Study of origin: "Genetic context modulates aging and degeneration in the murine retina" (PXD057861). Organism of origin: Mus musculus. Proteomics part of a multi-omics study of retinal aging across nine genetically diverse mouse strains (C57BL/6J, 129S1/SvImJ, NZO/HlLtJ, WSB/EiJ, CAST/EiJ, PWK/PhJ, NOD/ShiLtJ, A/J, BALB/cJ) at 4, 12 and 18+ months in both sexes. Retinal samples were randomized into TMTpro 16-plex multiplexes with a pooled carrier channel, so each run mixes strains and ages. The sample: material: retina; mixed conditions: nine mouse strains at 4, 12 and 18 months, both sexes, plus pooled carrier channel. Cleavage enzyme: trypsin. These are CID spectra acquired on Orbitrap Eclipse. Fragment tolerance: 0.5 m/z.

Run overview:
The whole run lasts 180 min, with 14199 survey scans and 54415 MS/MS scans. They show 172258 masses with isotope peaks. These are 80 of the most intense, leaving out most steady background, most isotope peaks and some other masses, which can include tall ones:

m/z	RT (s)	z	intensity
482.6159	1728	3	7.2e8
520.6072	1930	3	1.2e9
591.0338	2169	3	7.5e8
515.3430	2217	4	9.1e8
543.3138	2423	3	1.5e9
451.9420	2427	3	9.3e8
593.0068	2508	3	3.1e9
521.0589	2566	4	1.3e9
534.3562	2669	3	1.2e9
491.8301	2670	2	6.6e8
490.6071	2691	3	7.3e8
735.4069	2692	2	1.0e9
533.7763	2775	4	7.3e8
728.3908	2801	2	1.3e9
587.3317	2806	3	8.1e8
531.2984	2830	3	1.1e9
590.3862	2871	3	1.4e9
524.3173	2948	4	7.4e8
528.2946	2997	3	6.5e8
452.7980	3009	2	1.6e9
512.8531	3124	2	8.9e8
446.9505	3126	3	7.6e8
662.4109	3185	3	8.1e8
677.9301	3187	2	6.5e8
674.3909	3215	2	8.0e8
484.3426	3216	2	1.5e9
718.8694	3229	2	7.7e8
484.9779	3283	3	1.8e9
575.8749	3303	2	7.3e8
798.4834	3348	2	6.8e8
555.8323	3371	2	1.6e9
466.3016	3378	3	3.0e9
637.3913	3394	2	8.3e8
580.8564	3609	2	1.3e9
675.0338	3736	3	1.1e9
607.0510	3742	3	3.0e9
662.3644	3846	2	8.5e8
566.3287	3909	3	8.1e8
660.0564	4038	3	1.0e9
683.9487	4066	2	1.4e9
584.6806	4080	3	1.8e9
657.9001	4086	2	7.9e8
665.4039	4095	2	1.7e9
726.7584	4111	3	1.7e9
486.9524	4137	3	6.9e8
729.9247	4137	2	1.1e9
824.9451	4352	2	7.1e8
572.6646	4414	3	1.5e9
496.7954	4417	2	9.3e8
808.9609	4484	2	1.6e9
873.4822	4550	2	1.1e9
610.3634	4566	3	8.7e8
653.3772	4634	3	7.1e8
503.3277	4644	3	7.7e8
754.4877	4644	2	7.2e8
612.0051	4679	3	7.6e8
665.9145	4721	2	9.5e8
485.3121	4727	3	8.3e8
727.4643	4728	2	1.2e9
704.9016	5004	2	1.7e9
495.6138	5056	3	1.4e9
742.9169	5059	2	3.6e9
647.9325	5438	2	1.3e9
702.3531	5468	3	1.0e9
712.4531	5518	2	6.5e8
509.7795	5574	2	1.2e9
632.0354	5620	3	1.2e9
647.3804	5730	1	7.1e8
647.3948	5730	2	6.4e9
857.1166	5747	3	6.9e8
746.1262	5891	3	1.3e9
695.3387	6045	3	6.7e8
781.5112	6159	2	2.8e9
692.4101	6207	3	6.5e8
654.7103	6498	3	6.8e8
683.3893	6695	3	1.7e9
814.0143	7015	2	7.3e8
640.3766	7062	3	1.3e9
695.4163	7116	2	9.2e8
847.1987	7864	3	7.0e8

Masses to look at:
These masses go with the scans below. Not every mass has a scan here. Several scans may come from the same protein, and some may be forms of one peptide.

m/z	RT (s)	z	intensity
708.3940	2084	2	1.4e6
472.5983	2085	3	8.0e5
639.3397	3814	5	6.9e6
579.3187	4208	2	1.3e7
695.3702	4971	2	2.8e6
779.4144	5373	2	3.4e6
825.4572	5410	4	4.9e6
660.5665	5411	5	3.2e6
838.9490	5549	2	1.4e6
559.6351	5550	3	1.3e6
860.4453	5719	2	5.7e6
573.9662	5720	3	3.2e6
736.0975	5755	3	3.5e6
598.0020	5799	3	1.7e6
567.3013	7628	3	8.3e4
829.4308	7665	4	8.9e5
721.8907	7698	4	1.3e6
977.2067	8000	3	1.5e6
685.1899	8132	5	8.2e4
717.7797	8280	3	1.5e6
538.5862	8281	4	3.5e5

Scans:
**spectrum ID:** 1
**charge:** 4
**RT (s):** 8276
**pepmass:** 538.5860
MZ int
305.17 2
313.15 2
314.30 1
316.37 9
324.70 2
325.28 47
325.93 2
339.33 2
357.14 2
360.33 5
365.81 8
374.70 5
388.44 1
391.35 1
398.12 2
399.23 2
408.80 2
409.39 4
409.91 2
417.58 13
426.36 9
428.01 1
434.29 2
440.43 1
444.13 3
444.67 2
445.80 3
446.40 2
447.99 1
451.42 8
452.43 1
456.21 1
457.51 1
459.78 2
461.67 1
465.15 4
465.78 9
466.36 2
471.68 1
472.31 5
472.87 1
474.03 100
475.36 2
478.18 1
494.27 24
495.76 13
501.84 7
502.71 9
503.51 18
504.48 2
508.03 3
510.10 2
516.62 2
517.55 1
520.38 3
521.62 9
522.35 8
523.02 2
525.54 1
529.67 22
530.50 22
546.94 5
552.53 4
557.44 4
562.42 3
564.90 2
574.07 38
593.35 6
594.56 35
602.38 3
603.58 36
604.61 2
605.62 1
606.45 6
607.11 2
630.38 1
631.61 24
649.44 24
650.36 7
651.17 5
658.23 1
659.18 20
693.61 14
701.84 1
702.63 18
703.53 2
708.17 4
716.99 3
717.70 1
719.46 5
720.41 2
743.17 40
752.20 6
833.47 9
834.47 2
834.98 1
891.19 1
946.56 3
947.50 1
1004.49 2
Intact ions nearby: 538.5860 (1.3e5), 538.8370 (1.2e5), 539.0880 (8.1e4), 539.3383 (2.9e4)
What each peak is: 451.42 = y1 +K(+304.21), 552.53 = y2 +T, 649.44 = y3 +P, 325.28 = y3++, 503.51 = y7++, 546.94 = y8++ +S, 603.58 = y9++ +L, 716.99 = y11++ +NI, 606.45 = b3 +(+304.21)-STL, 719.46 = b4 +L, 833.47 = b5 +N, 946.56 = b6 +I, 474.03 = b6++, 530.50 = b7++ +L, 574.07 = b8++ +S, 659.18 = b10++ +GL, 702.63 = b11++ +S, 594.56 = y9-H2O++, 521.62 = b7-H2O++, 693.61 = b11-H2O++, 743.17 = b12-H2O++, 452.43 = y1 isotope, 650.36 = y3 isotope, 720.41 = b4 isotope, 834.47 = b5 isotope, 947.50 = b6 isotope
Best hit: (+304.21)-STLLNILSGLSVPTK(+304.21)
Est. probability: 0.99
Protein: ABC-type organic anion transporter ABCA8B (Abca8b, Q8K440)

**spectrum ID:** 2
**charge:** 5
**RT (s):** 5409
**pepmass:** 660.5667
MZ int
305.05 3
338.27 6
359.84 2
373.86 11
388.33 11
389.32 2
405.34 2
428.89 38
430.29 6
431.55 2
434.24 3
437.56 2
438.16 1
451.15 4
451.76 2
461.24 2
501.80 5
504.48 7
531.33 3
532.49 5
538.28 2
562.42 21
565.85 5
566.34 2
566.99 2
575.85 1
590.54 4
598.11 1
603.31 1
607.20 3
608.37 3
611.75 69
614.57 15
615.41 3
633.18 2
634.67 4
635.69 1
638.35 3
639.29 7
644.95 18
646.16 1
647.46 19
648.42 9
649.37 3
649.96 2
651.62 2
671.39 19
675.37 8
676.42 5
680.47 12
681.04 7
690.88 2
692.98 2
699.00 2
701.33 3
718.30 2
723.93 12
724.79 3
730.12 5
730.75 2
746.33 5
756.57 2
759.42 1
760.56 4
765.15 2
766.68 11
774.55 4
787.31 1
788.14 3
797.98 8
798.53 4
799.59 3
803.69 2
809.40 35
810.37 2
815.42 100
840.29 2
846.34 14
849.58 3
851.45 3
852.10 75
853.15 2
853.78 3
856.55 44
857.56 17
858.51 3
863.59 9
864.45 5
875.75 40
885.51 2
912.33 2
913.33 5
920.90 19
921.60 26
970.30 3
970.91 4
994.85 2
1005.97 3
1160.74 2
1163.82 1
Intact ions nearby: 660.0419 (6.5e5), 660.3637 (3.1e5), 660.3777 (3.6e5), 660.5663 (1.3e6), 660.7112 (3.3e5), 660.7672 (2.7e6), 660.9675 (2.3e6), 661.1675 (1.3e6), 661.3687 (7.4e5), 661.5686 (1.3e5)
What each peak is: 430.29 = y4, 531.33 = y5 +T, 856.55 = y8 +PDL, 428.89 = y8++, 644.95 = y9++ +K(+304.21), 680.47 = y10++ +A, 723.93 = y17+++, 766.68 = y18+++ +Q, 809.40 = y19+++ +Q, 852.10 = y20+++ +Q, 875.75 = y21+++ +A, 434.24 = b1 +(+304.21)-E, 562.42 = b2 +Q, 675.37 = b3 +L, 746.33 = b4 +A, 373.86 = b4++, 863.59 = b12++, 920.90 = b13++ +D, 815.42 = b16+++ +VAK(+304.21), 647.46 = a3
Best hit: (+304.21)-EQLAQQQVHVEMDVAK(+304.21)PDLTAALR
Est. probability: 0.99
Protein: Glial fibrillary acidic protein (Gfap, P03995)

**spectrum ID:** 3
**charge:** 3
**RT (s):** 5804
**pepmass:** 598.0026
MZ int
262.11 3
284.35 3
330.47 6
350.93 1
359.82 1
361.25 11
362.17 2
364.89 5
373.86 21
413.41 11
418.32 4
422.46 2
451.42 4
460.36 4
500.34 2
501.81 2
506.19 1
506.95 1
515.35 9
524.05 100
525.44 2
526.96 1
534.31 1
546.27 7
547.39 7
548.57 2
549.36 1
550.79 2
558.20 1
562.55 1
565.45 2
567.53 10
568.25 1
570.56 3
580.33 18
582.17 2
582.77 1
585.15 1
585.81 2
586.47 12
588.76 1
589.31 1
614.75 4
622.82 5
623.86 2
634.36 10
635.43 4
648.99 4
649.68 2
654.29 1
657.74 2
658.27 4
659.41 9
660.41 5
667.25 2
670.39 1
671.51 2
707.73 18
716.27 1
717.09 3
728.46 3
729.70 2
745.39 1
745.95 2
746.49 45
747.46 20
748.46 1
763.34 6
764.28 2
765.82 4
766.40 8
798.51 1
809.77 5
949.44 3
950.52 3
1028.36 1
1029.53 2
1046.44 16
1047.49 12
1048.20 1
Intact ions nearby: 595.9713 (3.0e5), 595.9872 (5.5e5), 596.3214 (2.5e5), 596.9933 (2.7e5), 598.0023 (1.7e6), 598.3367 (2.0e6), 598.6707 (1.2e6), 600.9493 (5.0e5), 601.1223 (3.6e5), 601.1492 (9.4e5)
What each peak is: 262.11 = y2 +SR, 361.25 = y3 +V, 460.36 = y4 +V, 634.36 = y6 +SS, 763.34 = y7 +E, 949.44 = y8 +W, 1046.44 = y9 +P, 524.05 = y9++, 567.53 = y10++ +S, 418.32 = b1 +(+304.21)-L, 546.27 = b2 +Q, 659.41 = b3 +L, 746.49 = b4 +S, 766.40 = b11++, 728.46 = b4-H2O, 373.86 = b4++ or y7-NH3++, 362.17 = y3 isotope, 635.43 = y6 isotope, 660.41 = b3 isotope, 747.46 = b4 isotope, 764.28 = y7 isotope, 1047.49 = y9 isotope
Best hit: (+304.21)-LQLSPWESSVVSR
Est. probability: 0.99
Protein: Ensconsin (Map7, O88735)

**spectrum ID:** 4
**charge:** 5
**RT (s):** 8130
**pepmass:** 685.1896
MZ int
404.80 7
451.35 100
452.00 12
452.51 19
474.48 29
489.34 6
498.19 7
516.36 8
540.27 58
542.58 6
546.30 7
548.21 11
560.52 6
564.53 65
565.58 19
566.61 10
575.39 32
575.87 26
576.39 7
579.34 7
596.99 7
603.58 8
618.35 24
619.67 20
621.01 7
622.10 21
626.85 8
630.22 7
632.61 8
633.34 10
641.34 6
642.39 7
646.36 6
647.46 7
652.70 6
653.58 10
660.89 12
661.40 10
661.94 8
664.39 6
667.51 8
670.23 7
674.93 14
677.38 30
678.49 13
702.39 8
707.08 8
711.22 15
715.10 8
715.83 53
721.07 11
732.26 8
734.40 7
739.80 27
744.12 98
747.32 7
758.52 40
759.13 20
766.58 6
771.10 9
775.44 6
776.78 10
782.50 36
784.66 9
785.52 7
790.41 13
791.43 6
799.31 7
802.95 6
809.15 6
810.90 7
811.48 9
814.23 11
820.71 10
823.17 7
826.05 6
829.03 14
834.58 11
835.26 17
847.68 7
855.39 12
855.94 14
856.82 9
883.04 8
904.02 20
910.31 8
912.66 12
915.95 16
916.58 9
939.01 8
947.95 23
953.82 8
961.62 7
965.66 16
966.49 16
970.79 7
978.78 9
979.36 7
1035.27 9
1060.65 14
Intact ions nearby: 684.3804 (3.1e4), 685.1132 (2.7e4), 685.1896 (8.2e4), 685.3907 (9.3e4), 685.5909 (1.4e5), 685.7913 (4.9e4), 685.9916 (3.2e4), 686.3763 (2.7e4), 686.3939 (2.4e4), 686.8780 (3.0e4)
What each peak is: 451.35 = y1 +K(+304.21), 564.53 = y2 +L, 758.52 = y15+++, 782.50 = y16+++ +A, 618.35 = b3 +(+304.21)-VTL, 575.39 = b8++, 978.78 = b16++, 1035.27 = b17++ +I, 1060.65 = b7-H2O, 677.38 = y3 or y6++, 965.66 = b6 or y11++, 565.58 = y2 isotope
Best hit: (+304.21)-VTLPSYLANGGDGFQMIK(+304.21)DELLK(+304.21)
Est. probability: 0.99
Protein: 5'-nucleotidase (Nt5e, Q61503)

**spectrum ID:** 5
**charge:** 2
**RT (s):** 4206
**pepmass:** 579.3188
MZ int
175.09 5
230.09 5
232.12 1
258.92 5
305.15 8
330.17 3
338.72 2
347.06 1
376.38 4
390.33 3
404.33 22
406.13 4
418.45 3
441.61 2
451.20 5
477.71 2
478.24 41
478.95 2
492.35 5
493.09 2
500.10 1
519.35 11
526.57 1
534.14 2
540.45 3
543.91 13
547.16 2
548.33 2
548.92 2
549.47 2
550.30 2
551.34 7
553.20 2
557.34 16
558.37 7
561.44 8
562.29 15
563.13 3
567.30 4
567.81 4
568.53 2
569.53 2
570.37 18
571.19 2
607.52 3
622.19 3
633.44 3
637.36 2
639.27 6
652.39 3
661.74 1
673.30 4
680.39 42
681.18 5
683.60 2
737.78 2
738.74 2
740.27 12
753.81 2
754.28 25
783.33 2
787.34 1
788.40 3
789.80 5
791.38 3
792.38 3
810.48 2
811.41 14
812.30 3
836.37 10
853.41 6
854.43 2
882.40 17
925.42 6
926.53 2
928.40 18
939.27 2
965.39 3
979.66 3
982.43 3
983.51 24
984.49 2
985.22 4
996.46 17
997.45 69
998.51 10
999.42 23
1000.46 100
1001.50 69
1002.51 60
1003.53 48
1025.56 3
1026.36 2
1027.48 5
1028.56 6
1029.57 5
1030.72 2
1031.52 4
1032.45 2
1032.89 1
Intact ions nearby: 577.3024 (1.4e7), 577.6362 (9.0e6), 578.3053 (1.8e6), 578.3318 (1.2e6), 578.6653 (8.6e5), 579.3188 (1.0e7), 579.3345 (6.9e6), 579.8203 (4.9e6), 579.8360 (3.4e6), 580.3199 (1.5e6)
What each peak is: 175.09 = y1 +R, 478.24 = y4 +MAT, 754.28 = y6 +FE, 404.33 = b1 +(+304.21)-V, 551.34 = b2 +F, 680.39 = b3 +E, 811.41 = b4 +M, 882.40 = b5 +A, 983.51 = b6 +T, 330.17 = y3-NH3, 652.39 = a3, 570.37 = precursor-H2O++, 812.30 = b4 isotope, 984.49 = b6 isotope
Best hit: (+304.21)-VFEMATR
Est. probability: 0.99
Protein: Transforming protein RhoA (Rhoa, Q9QUI0) (or a close relative)

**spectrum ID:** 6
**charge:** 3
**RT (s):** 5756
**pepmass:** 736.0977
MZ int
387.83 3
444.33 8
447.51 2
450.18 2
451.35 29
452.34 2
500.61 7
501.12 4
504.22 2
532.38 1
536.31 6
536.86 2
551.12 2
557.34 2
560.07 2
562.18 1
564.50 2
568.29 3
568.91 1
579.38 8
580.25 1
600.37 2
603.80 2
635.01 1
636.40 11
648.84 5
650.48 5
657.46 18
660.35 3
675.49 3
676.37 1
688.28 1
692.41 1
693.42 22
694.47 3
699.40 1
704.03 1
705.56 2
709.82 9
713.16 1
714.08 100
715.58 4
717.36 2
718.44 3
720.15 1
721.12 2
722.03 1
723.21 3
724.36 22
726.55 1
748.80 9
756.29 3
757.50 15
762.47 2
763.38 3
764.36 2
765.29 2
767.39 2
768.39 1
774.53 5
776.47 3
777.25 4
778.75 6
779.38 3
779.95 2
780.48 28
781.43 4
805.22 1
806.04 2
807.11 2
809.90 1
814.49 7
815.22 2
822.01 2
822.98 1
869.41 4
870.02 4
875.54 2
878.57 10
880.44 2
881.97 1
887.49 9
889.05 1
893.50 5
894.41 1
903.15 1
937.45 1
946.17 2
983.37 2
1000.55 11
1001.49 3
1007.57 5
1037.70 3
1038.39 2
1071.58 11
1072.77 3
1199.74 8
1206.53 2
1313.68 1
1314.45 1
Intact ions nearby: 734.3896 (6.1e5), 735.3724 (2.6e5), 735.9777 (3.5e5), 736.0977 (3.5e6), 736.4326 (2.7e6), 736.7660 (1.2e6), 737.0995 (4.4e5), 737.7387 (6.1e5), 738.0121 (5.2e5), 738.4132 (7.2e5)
What each peak is: 451.35 = y1 +K(+304.21), 579.38 = y2 +Q, 636.40 = y3 +G, 693.42 = y4 +G, 780.48 = y5 +S, 893.50 = y6 +L, 1007.57 = y7 +N, 568.29 = y8++ +Q, 603.80 = y9++ +A, 774.53 = b4, 887.49 = b5 +I, 1000.55 = b6 +L, 1071.58 = b7 +A, 536.31 = b7++, 1199.74 = b8 +Q, 657.46 = b9++ +N, 714.08 = b10++ +L, 814.49 = b13++ +SGG, 878.57 = b14++ +Q, 675.49 = y4-H2O, 762.47 = y5-H2O, 757.50 = b11++ or b4-NH3, 452.34 = y1 isotope, 580.25 = y2 isotope, 676.37 = y4-H2O isotope, 694.47 = y4 isotope, 781.43 = y5 isotope, 894.41 = y6 isotope, 1001.49 = b6 isotope, 1072.77 = b7 isotope
Best hit: (+304.21)-NIQNILAQNLSGGQK(+304.21)
Est. probability: 0.99
Protein: ABC-type organic anion transporter ABCA8B (Abca8b, Q8K440)

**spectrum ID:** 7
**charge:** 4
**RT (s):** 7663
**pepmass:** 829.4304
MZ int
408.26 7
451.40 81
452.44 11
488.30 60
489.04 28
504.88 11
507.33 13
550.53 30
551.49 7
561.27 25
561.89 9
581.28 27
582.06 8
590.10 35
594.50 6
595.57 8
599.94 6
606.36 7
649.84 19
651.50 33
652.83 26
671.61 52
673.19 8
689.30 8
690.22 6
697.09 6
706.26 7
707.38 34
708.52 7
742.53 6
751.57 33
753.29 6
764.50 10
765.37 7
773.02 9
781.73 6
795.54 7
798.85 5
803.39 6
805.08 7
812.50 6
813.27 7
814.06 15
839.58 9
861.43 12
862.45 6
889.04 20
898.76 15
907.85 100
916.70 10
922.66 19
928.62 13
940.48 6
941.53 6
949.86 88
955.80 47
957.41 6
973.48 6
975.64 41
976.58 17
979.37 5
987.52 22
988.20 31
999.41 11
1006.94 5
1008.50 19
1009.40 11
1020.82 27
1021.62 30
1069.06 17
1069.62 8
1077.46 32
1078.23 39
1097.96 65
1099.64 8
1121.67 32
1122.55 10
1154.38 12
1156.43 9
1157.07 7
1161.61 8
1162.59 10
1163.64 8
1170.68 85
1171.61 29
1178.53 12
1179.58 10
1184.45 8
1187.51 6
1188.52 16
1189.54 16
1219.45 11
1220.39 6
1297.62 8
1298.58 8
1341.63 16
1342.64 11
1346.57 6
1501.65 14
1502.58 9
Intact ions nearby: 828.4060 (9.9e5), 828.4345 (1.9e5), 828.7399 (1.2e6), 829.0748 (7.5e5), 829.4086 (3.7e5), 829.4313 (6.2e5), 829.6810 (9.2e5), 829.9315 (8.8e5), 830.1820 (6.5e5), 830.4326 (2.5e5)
What each peak is: 451.40 = y1 +K(+304.21), 550.53 = y2 +V, 651.50 = y3 +T, 764.50 = y4 +L, 975.64 = y6 +PN, 488.30 = y6++, 907.85 = y13++, 987.52 = y14++ +C(+57.02), 1097.96 = y16++ +GY, 1154.38 = y17++ +L, 606.36 = b3 +(+304.21)-EGD, 707.38 = b4 +T, 861.43 = b6 +PG, 1008.50 = b7 +F, 1121.67 = b8 +L, 1178.53 = b9 +G, 590.10 = b9++, 1341.63 = b10 +Y, 671.61 = b10++, 1501.65 = b11 +C(+57.02), 751.57 = b11++, 928.62 = b14++ +PQE, 1077.46 = b17++ +NAL, 1170.68 = b18++ +W, 898.76 = y13-H2O++, 452.44 = y1 isotope, 551.49 = y2 isotope, 708.52 = b4 isotope, 862.45 = b6 isotope, 976.58 = y6 isotope, 1009.40 = b7 isotope, 1122.55 = b8 isotope, 1179.58 = b9 isotope, 1342.64 = b10 isotope, 1502.58 = b11 isotope
Best hit: (+304.21)-EGDTPGFLGYC(+57.02)PQENALWPNLTVK(+304.21)
Est. probability: 0.99
Protein: ABC-type organic anion transporter ABCA8B (Abca8b, Q8K440)

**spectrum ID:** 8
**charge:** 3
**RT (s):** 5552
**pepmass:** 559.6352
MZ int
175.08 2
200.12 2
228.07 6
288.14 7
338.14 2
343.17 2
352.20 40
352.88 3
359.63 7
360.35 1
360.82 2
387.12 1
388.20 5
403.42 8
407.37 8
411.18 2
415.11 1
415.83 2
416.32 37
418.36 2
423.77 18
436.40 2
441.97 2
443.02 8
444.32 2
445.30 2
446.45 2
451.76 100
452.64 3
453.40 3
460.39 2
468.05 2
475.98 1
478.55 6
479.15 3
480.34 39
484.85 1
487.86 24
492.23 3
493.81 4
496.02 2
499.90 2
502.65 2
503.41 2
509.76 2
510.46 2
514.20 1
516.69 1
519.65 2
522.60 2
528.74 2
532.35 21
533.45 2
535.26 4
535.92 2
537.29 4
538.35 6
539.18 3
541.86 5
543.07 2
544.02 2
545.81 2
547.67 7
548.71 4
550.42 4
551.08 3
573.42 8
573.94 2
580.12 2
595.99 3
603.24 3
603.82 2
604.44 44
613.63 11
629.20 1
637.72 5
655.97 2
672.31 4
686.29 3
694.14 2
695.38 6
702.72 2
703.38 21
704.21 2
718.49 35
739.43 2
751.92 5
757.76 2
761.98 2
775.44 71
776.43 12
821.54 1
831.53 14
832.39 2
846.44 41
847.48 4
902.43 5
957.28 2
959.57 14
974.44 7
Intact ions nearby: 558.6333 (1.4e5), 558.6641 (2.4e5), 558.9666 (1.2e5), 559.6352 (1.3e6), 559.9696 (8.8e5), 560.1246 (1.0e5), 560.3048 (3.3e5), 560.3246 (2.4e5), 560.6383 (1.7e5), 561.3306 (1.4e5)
What each peak is: 175.08 = y1 +R, 288.14 = y2 +L, 403.42 = y3 +D, 532.35 = y4 +E, 718.49 = y5 +W, 775.44 = y6 +G, 388.20 = y6++, 846.44 = y7 +A, 423.77 = y7++, 974.44 = y8 +Q, 487.86 = y8++, 537.29 = y9++ +V, 418.36 = b1 +(+304.21)-L, 604.44 = b3 +GE, 703.38 = b4 +V, 831.53 = b5 +Q, 416.32 = b5++, 451.76 = b6++ +A, 959.57 = b7 +G, 480.34 = b7++, 573.42 = b8++ +W, 695.38 = b10++ +ED, 751.92 = b11++ +L, 443.02 = b6-H2O++, 533.45 = y4 isotope, 704.21 = b4 isotope, 776.43 = y6 isotope, 832.39 = b5 isotope, 847.48 = y7 isotope
Best hit: (+304.21)-LGEVQAGWEDLR
Est. probability: 0.99
Protein: Spectrin beta chain (Sptbn2, Q68FG2)

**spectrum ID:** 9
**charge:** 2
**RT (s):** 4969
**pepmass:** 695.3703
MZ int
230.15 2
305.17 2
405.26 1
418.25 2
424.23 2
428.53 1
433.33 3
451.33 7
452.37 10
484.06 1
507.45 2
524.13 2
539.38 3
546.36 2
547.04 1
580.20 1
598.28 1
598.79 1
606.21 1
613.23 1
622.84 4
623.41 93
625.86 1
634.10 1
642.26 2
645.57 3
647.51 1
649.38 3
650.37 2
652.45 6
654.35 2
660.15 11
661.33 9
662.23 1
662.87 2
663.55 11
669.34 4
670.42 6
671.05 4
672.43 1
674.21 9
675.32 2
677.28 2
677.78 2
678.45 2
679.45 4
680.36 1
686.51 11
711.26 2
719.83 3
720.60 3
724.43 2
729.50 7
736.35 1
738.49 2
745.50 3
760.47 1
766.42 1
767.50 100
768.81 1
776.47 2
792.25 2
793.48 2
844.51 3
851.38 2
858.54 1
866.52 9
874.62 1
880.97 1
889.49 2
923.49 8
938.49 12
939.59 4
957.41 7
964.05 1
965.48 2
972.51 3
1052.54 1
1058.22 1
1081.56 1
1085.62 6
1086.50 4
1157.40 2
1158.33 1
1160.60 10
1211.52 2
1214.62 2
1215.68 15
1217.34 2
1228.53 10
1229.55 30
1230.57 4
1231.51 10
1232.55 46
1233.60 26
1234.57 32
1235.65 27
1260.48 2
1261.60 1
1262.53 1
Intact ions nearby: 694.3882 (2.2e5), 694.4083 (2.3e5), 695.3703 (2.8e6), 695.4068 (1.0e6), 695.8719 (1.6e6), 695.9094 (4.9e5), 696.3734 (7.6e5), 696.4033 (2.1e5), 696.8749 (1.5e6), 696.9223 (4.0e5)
What each peak is: 623.41 = y5, 938.49 = y8 +SID, 452.37 = b1 +(+304.21)-F, 539.38 = b2 +S, 652.45 = b3 +I, 767.50 = b4 +D, 866.52 = b5 +V, 923.49 = b6 +G, 1215.68 = b8 +YE, 686.51 = precursor-H2O++, 939.59 = y8 isotope
Best hit: (+304.21)-FSIDVGYER
Est. probability: 0.99
Protein: Actin-related protein 3 (Actr3, Q99JY9)

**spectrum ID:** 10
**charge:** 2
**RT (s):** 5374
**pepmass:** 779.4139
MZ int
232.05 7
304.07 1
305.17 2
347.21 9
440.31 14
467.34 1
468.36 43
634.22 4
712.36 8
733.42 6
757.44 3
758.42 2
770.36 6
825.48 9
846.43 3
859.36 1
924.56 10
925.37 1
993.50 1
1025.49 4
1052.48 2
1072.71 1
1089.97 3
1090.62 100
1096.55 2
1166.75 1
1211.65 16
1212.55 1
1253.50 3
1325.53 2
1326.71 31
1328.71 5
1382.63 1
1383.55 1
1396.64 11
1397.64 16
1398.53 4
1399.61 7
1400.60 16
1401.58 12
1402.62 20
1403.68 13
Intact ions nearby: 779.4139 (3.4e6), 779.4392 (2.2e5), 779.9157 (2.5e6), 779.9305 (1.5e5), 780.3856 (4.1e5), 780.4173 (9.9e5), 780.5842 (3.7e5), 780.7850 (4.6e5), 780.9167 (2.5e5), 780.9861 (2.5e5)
What each peak is: 232.05 = y2 +GR, 347.21 = y3 +D, 634.22 = y6 +TAD, 733.42 = y7 +V, 846.43 = y8 +I, 1090.62 = y10 +PF, 468.36 = b1 +(+304.21)-Y, 712.36 = b3 +PF, 825.48 = b4 +I, 924.56 = b5 +V, 1025.49 = b6 +T, 1096.55 = b7 +A, 1211.65 = b8 +D, 1326.71 = b9 +D, 440.31 = a1, 770.36 = precursor-H2O++, 925.37 = b5 isotope, 1212.55 = b8 isotope
Best hit: (+304.21)-YPFIVTADDGR
Est. probability: 0.99
Protein: 5'-nucleotidase (Nt5e, Q61503)

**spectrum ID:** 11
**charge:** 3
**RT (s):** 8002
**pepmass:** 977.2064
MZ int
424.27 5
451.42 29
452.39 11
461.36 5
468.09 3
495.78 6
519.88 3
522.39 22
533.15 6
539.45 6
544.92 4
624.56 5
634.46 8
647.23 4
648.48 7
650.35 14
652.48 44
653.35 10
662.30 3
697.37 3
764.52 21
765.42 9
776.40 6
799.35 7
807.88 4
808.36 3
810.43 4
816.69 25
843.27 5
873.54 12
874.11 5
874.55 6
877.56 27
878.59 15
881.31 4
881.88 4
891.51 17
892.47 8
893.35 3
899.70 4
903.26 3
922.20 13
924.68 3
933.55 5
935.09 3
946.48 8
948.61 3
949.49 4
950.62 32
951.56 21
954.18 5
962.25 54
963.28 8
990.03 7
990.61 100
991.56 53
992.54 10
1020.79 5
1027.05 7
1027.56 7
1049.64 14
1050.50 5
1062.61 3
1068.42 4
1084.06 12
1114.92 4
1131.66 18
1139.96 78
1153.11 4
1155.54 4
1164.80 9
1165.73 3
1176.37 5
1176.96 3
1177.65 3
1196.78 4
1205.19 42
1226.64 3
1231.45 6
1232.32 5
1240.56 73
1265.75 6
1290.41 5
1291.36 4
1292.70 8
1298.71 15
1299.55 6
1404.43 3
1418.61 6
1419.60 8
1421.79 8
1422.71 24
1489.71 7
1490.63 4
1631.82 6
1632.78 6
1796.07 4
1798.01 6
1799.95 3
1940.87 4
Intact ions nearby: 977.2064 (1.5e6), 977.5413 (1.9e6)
What each peak is: 451.42 = y1 +K(+304.21), 522.39 = y2 +A, 650.35 = y3 +Q, 764.52 = y4 +N, 950.62 = y5 +W, 1049.64 = y6 +V, 1164.80 = y7 +D, 1292.70 = y8 +Q, 1421.79 = y9 +E, 1631.82 = y11 +PL, 816.69 = y11++, 873.54 = y12++ +N, 922.20 = y13++ +P, 1027.05 = y15++ +LP, 1139.96 = y17++ +PQ, 539.45 = b2 +(+304.21)-FS, 652.48 = b3 +L, 877.56 = b5 +PQ, 1298.71 = b9, 1084.06 = b16++, 1240.56 = b19++ +NQA, 933.55 = y5-NH3, 634.46 = b3-H2O, 1131.66 = b17-H2O++, 424.27 = a1, 990.61 = b6 or b15++, 653.35 = b3 isotope, 765.42 = y4 isotope, 878.59 = b5 isotope, 951.56 = y5 isotope, 1050.50 = y6 isotope, 1165.73 = y7 isotope, 1299.55 = b9 isotope, 1632.78 = y11 isotope
Best hit: (+304.21)-FSLPQLPPNPLEQDVWNQAK(+304.21)
Est. probability: 0.99
Protein: BBSome complex member BBS1 (Bbs1, Q3V3N7)

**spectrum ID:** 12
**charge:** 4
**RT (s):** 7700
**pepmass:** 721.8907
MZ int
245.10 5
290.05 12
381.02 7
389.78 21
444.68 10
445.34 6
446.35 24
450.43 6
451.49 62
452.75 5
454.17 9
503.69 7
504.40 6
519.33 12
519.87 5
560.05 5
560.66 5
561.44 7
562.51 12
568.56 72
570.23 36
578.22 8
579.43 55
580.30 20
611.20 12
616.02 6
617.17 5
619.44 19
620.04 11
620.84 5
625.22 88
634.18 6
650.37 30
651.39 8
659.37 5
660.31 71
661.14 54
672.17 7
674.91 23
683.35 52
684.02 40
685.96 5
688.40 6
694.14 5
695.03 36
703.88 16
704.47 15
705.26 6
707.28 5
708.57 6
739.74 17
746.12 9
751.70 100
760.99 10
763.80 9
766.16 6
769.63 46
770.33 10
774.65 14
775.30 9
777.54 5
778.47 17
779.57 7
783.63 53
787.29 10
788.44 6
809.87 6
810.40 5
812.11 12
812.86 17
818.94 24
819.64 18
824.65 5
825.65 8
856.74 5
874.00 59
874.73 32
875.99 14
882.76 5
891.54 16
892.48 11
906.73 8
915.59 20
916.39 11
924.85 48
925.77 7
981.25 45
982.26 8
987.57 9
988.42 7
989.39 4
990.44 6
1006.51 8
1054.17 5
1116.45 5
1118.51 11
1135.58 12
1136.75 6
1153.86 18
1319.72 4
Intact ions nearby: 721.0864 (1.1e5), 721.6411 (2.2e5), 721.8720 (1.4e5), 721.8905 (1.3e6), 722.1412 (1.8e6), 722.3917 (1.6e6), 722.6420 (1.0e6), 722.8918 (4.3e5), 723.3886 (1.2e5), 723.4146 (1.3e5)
What each peak is: 451.49 = y1 +K(+304.21), 579.43 = y2 +Q, 650.37 = y3 +A, 906.73 = y5 +QQ, 519.33 = y6++ +M, 619.44 = y8++ +VT, 683.35 = y9++ +Q, 783.63 = y11++ +SL, 818.94 = y12++ +A, 875.99 = y13++ +L, 578.22 = b2 +(+304.21)-C(+57.02)I, 707.28 = b3 +E, 891.54 = b5 +AL, 1006.51 = b6 +D, 1135.58 = b7 +E, 568.56 = b7++, 1319.72 = b9 +LA, 703.88 = b10++ +S, 824.65 = b12++ +LQ, 874.00 = b13++ +V, 924.85 = b14++ +T, 1153.86 = b18++, 774.65 = y11-H2O++, 695.03 = b10-H2O++, 751.70 = b11-H2O++, 915.59 = b14-H2O++, 981.25 = b15-H2O++, 389.78 = y4++ or b4++, 778.47 = y4 or b4, 1118.51 = b17++ or b7-NH3, 580.30 = y2 isotope, 651.39 = y3 isotope, 892.48 = b5 isotope, 1136.75 = b7 isotope
Best hit: (+304.21)-C(+57.02)IEALDELASLQVTMQQAQK(+304.21)
Est. probability: 0.99
Protein: PC4 and SFRS1-interacting protein (Psip1, Q99JF8)

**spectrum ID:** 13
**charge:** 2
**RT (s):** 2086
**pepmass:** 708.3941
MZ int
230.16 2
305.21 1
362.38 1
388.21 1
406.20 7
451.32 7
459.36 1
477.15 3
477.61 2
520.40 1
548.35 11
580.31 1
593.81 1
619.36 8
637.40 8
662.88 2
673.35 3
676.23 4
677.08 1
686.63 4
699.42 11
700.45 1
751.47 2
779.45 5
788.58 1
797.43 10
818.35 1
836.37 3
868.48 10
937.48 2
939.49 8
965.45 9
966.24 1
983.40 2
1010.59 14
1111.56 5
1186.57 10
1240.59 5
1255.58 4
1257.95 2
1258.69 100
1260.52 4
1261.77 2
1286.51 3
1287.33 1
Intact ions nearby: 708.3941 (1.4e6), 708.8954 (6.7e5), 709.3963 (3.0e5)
What each peak is: 451.32 = y1 +K(+304.21), 637.40 = y3 +GE, 779.45 = b4, 836.37 = b5 +G, 965.45 = b6 +E, 619.36 = y3-H2O, 699.42 = precursor-H2O++
Best hit: (+304.21)-M(+15.99)QAQGEK(+304.21)
Est. probability: 0.90
Protein: Solute carrier family 25 (mitochondrial carrier; phosphate carrier), member 23 (Slc25a23, F7BBH5)

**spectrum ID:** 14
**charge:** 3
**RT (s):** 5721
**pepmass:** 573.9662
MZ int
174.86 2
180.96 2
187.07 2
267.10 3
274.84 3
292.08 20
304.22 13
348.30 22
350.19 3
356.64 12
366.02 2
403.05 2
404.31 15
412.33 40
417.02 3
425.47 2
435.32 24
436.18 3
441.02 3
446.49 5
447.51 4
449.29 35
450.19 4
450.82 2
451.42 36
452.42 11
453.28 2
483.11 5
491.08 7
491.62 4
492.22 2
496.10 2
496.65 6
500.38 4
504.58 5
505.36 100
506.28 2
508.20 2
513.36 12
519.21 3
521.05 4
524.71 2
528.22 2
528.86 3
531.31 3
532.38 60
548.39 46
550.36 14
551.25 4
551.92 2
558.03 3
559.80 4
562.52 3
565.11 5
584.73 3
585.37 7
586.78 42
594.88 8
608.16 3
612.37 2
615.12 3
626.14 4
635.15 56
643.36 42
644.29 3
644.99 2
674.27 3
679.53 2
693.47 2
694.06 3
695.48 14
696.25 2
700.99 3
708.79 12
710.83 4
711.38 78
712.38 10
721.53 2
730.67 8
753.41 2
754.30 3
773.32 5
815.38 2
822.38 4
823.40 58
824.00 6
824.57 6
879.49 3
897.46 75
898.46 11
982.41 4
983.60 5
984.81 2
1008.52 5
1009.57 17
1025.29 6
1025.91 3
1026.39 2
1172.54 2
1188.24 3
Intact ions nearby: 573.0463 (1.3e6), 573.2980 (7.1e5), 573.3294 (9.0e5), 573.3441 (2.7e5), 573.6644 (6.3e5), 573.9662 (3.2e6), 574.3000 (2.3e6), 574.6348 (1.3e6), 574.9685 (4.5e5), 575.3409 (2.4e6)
What each peak is: 304.22 = y2 +ER, 435.32 = y3 +M, 548.39 = y4 +L, 711.38 = y5 +Y, 356.64 = y5++, 897.46 = y6 +W, 449.29 = y6++, 513.36 = y7++ +Q, 594.88 = y8++ +Y, 404.31 = b1 +(+304.21)-V, 532.38 = b2 +Q, 695.48 = b3 +Y, 823.40 = b4 +Q, 412.33 = b4++, 1009.57 = b5 +W, 505.36 = b5++, 1172.54 = b6 +Y, 586.78 = b6++, 643.36 = b7++ +L, 708.79 = b8++ +M, 531.31 = y4-NH3, 436.18 = y3 isotope, 712.38 = y5 isotope, 898.46 = y6 isotope
Best hit: (+304.21)-VQYQWYLMER
Est. probability: 0.99
Protein: NADH dehydrogenase [ubiquinone] 1 alpha subcomplex subunit 1 (Ndufa1, O35683)

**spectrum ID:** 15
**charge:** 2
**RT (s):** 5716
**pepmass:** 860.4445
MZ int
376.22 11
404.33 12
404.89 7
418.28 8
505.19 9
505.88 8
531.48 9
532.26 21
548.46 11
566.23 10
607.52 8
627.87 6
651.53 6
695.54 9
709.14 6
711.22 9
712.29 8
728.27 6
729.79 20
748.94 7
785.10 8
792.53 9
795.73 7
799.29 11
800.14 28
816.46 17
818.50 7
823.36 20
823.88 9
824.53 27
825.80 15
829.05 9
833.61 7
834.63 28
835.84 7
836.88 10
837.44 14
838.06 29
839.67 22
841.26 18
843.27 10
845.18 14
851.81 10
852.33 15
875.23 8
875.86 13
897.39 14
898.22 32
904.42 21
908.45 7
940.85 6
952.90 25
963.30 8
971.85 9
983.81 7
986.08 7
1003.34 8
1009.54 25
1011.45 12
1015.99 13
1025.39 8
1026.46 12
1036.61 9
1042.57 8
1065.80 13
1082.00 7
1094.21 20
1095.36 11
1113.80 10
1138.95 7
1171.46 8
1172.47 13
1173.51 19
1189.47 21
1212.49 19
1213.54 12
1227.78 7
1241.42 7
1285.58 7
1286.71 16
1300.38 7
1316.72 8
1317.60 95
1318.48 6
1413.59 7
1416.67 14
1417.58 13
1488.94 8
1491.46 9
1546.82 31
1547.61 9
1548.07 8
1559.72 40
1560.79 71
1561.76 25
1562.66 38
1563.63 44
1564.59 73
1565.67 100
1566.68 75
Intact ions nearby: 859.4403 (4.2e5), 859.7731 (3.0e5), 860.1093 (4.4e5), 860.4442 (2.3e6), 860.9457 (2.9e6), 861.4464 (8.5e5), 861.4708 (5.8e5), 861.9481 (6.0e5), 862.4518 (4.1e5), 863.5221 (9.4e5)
The same neutral mass as scan 14, at another charge and at about the same time. Shared peaks include that scan's b2, b3, b4, b5, b6, y4, y5 and y6.
What each peak is: 548.46 = y4, 711.22 = y5 +Y, 897.39 = y6 +W, 1025.39 = y7 +Q, 1316.72 = y9 +QY, 404.33 = b1 +(+304.21)-V, 532.26 = b2 +Q, 695.54 = b3 +Y, 823.36 = b4 +Q, 1009.54 = b5 +W, 1172.47 = b6 +Y, 1285.58 = b7 +L, 1416.67 = b8 +M, 1171.46 = y8-NH3, 376.22 = a1, 1417.58 = b8 isotope
Best hit: (+304.21)-VQYQWYLMER
Est. probability: 0.90
Protein: NADH dehydrogenase [ubiquinone] 1 alpha subcomplex subunit 1 (Ndufa1, O35683)

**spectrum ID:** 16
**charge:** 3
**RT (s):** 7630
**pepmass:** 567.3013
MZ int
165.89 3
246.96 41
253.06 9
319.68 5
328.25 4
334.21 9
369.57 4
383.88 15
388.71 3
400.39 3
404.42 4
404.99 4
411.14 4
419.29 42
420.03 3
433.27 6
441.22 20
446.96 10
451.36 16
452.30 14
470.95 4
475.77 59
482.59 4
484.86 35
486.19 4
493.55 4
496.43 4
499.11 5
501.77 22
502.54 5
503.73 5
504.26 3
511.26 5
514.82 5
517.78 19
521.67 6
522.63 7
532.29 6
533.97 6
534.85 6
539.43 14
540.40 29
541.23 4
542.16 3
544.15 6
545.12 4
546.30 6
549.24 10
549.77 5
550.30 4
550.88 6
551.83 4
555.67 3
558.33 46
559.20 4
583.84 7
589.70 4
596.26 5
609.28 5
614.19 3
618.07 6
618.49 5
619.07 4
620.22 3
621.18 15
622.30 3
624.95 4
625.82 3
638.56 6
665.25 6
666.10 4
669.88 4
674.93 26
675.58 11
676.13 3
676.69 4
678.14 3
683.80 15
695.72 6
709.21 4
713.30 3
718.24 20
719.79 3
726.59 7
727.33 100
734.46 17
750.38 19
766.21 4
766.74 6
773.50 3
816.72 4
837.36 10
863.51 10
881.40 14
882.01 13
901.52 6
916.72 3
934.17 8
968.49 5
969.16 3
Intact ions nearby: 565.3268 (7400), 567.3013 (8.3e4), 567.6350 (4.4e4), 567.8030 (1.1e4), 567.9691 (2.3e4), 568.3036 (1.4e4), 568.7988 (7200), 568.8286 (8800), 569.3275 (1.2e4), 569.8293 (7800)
What each peak is: 246.96 = y2 +PM, 334.21 = y3 +S, 446.96 = y4 +L, 621.18 = y6 +SS, 750.38 = y7 +E, 863.51 = y8 +L, 539.43 = b2 +(+304.21)-AY, 383.88 = b4++ +VQ, 837.36 = b5 +A, 419.29 = b5++, 475.77 = b6++ +L, 540.40 = b7++ +E, 683.80 = b10++ +SSL, 727.33 = b11++ +S, 674.93 = b10-H2O++, 622.30 = y6 isotope
Best hit: (+304.21)-AYVQALESSLSPM
Est. probability: 0.90
Protein: BBSome complex member BBS1 (Bbs1, Q3V3N7)

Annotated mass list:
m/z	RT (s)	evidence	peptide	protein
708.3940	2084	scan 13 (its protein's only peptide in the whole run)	(+304.21)-M(+15.99)QAQGEK(+304.21)	Slc25a23 (rests on one peptide)
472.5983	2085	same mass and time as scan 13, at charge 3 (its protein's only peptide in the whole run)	(+304.21)-M(+15.99)QAQGEK(+304.21)	Slc25a23 (rests on one peptide)
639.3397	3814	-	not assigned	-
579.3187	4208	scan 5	(+304.21)-VFEMATR	Rhoa (or a close relative)
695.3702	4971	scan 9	(+304.21)-FSIDVGYER	Actr3
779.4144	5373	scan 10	(+304.21)-YPFIVTADDGR	Nt5e
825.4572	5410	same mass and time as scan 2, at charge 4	(+304.21)-EQLAQQQVHVEMDVAK(+304.21)PDLTAALR	Gfap
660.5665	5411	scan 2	(+304.21)-EQLAQQQVHVEMDVAK(+304.21)PDLTAALR	Gfap
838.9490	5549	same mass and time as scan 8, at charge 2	(+304.21)-LGEVQAGWEDLR	Sptbn2
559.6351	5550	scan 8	(+304.21)-LGEVQAGWEDLR	Sptbn2
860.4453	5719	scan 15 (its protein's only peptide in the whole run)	(+304.21)-VQYQWYLMER	Ndufa1 (rests on one peptide)
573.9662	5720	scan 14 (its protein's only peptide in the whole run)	(+304.21)-VQYQWYLMER	Ndufa1 (rests on one peptide)
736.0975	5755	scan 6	(+304.21)-NIQNILAQNLSGGQK(+304.21)	Abca8b
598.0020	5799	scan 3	(+304.21)-LQLSPWESSVVSR	Map7
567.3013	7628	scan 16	(+304.21)-AYVQALESSLSPM	Bbs1
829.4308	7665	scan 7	(+304.21)-EGDTPGFLGYC(+57.02)PQENALWPNLTVK(+304.21)	Abca8b
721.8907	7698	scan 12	(+304.21)-C(+57.02)IEALDELASLQVTMQQAQK(+304.21)	Psip1
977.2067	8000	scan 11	(+304.21)-FSLPQLPPNPLEQDVWNQAK(+304.21)	Bbs1
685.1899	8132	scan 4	(+304.21)-VTLPSYLANGGDGFQMIK(+304.21)DELLK(+304.21)	Nt5e
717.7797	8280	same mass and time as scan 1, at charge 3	(+304.21)-STLLNILSGLSVPTK(+304.21)	Abca8b
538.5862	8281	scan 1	(+304.21)-STLLNILSGLSVPTK(+304.21)	Abca8b

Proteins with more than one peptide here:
- Scans 1, 6 and 7: 3 peptides of ABC-type organic anion transporter ABCA8B (Abca8b, Q8K440). These scans cover residues 522-536, 607-621 and 1352-1375 of its 1620 residues.
- Scans 4 and 10: 2 peptides of 5'-nucleotidase (Nt5e, Q61503). These scans cover residues 265-275 and 497-519 of its 576 residues.
- Scans 11 and 16: 2 peptides of BBSome complex member BBS1 (Bbs1, Q3V3N7). These scans cover residues 124-143 and 466-478 of its 593 residues.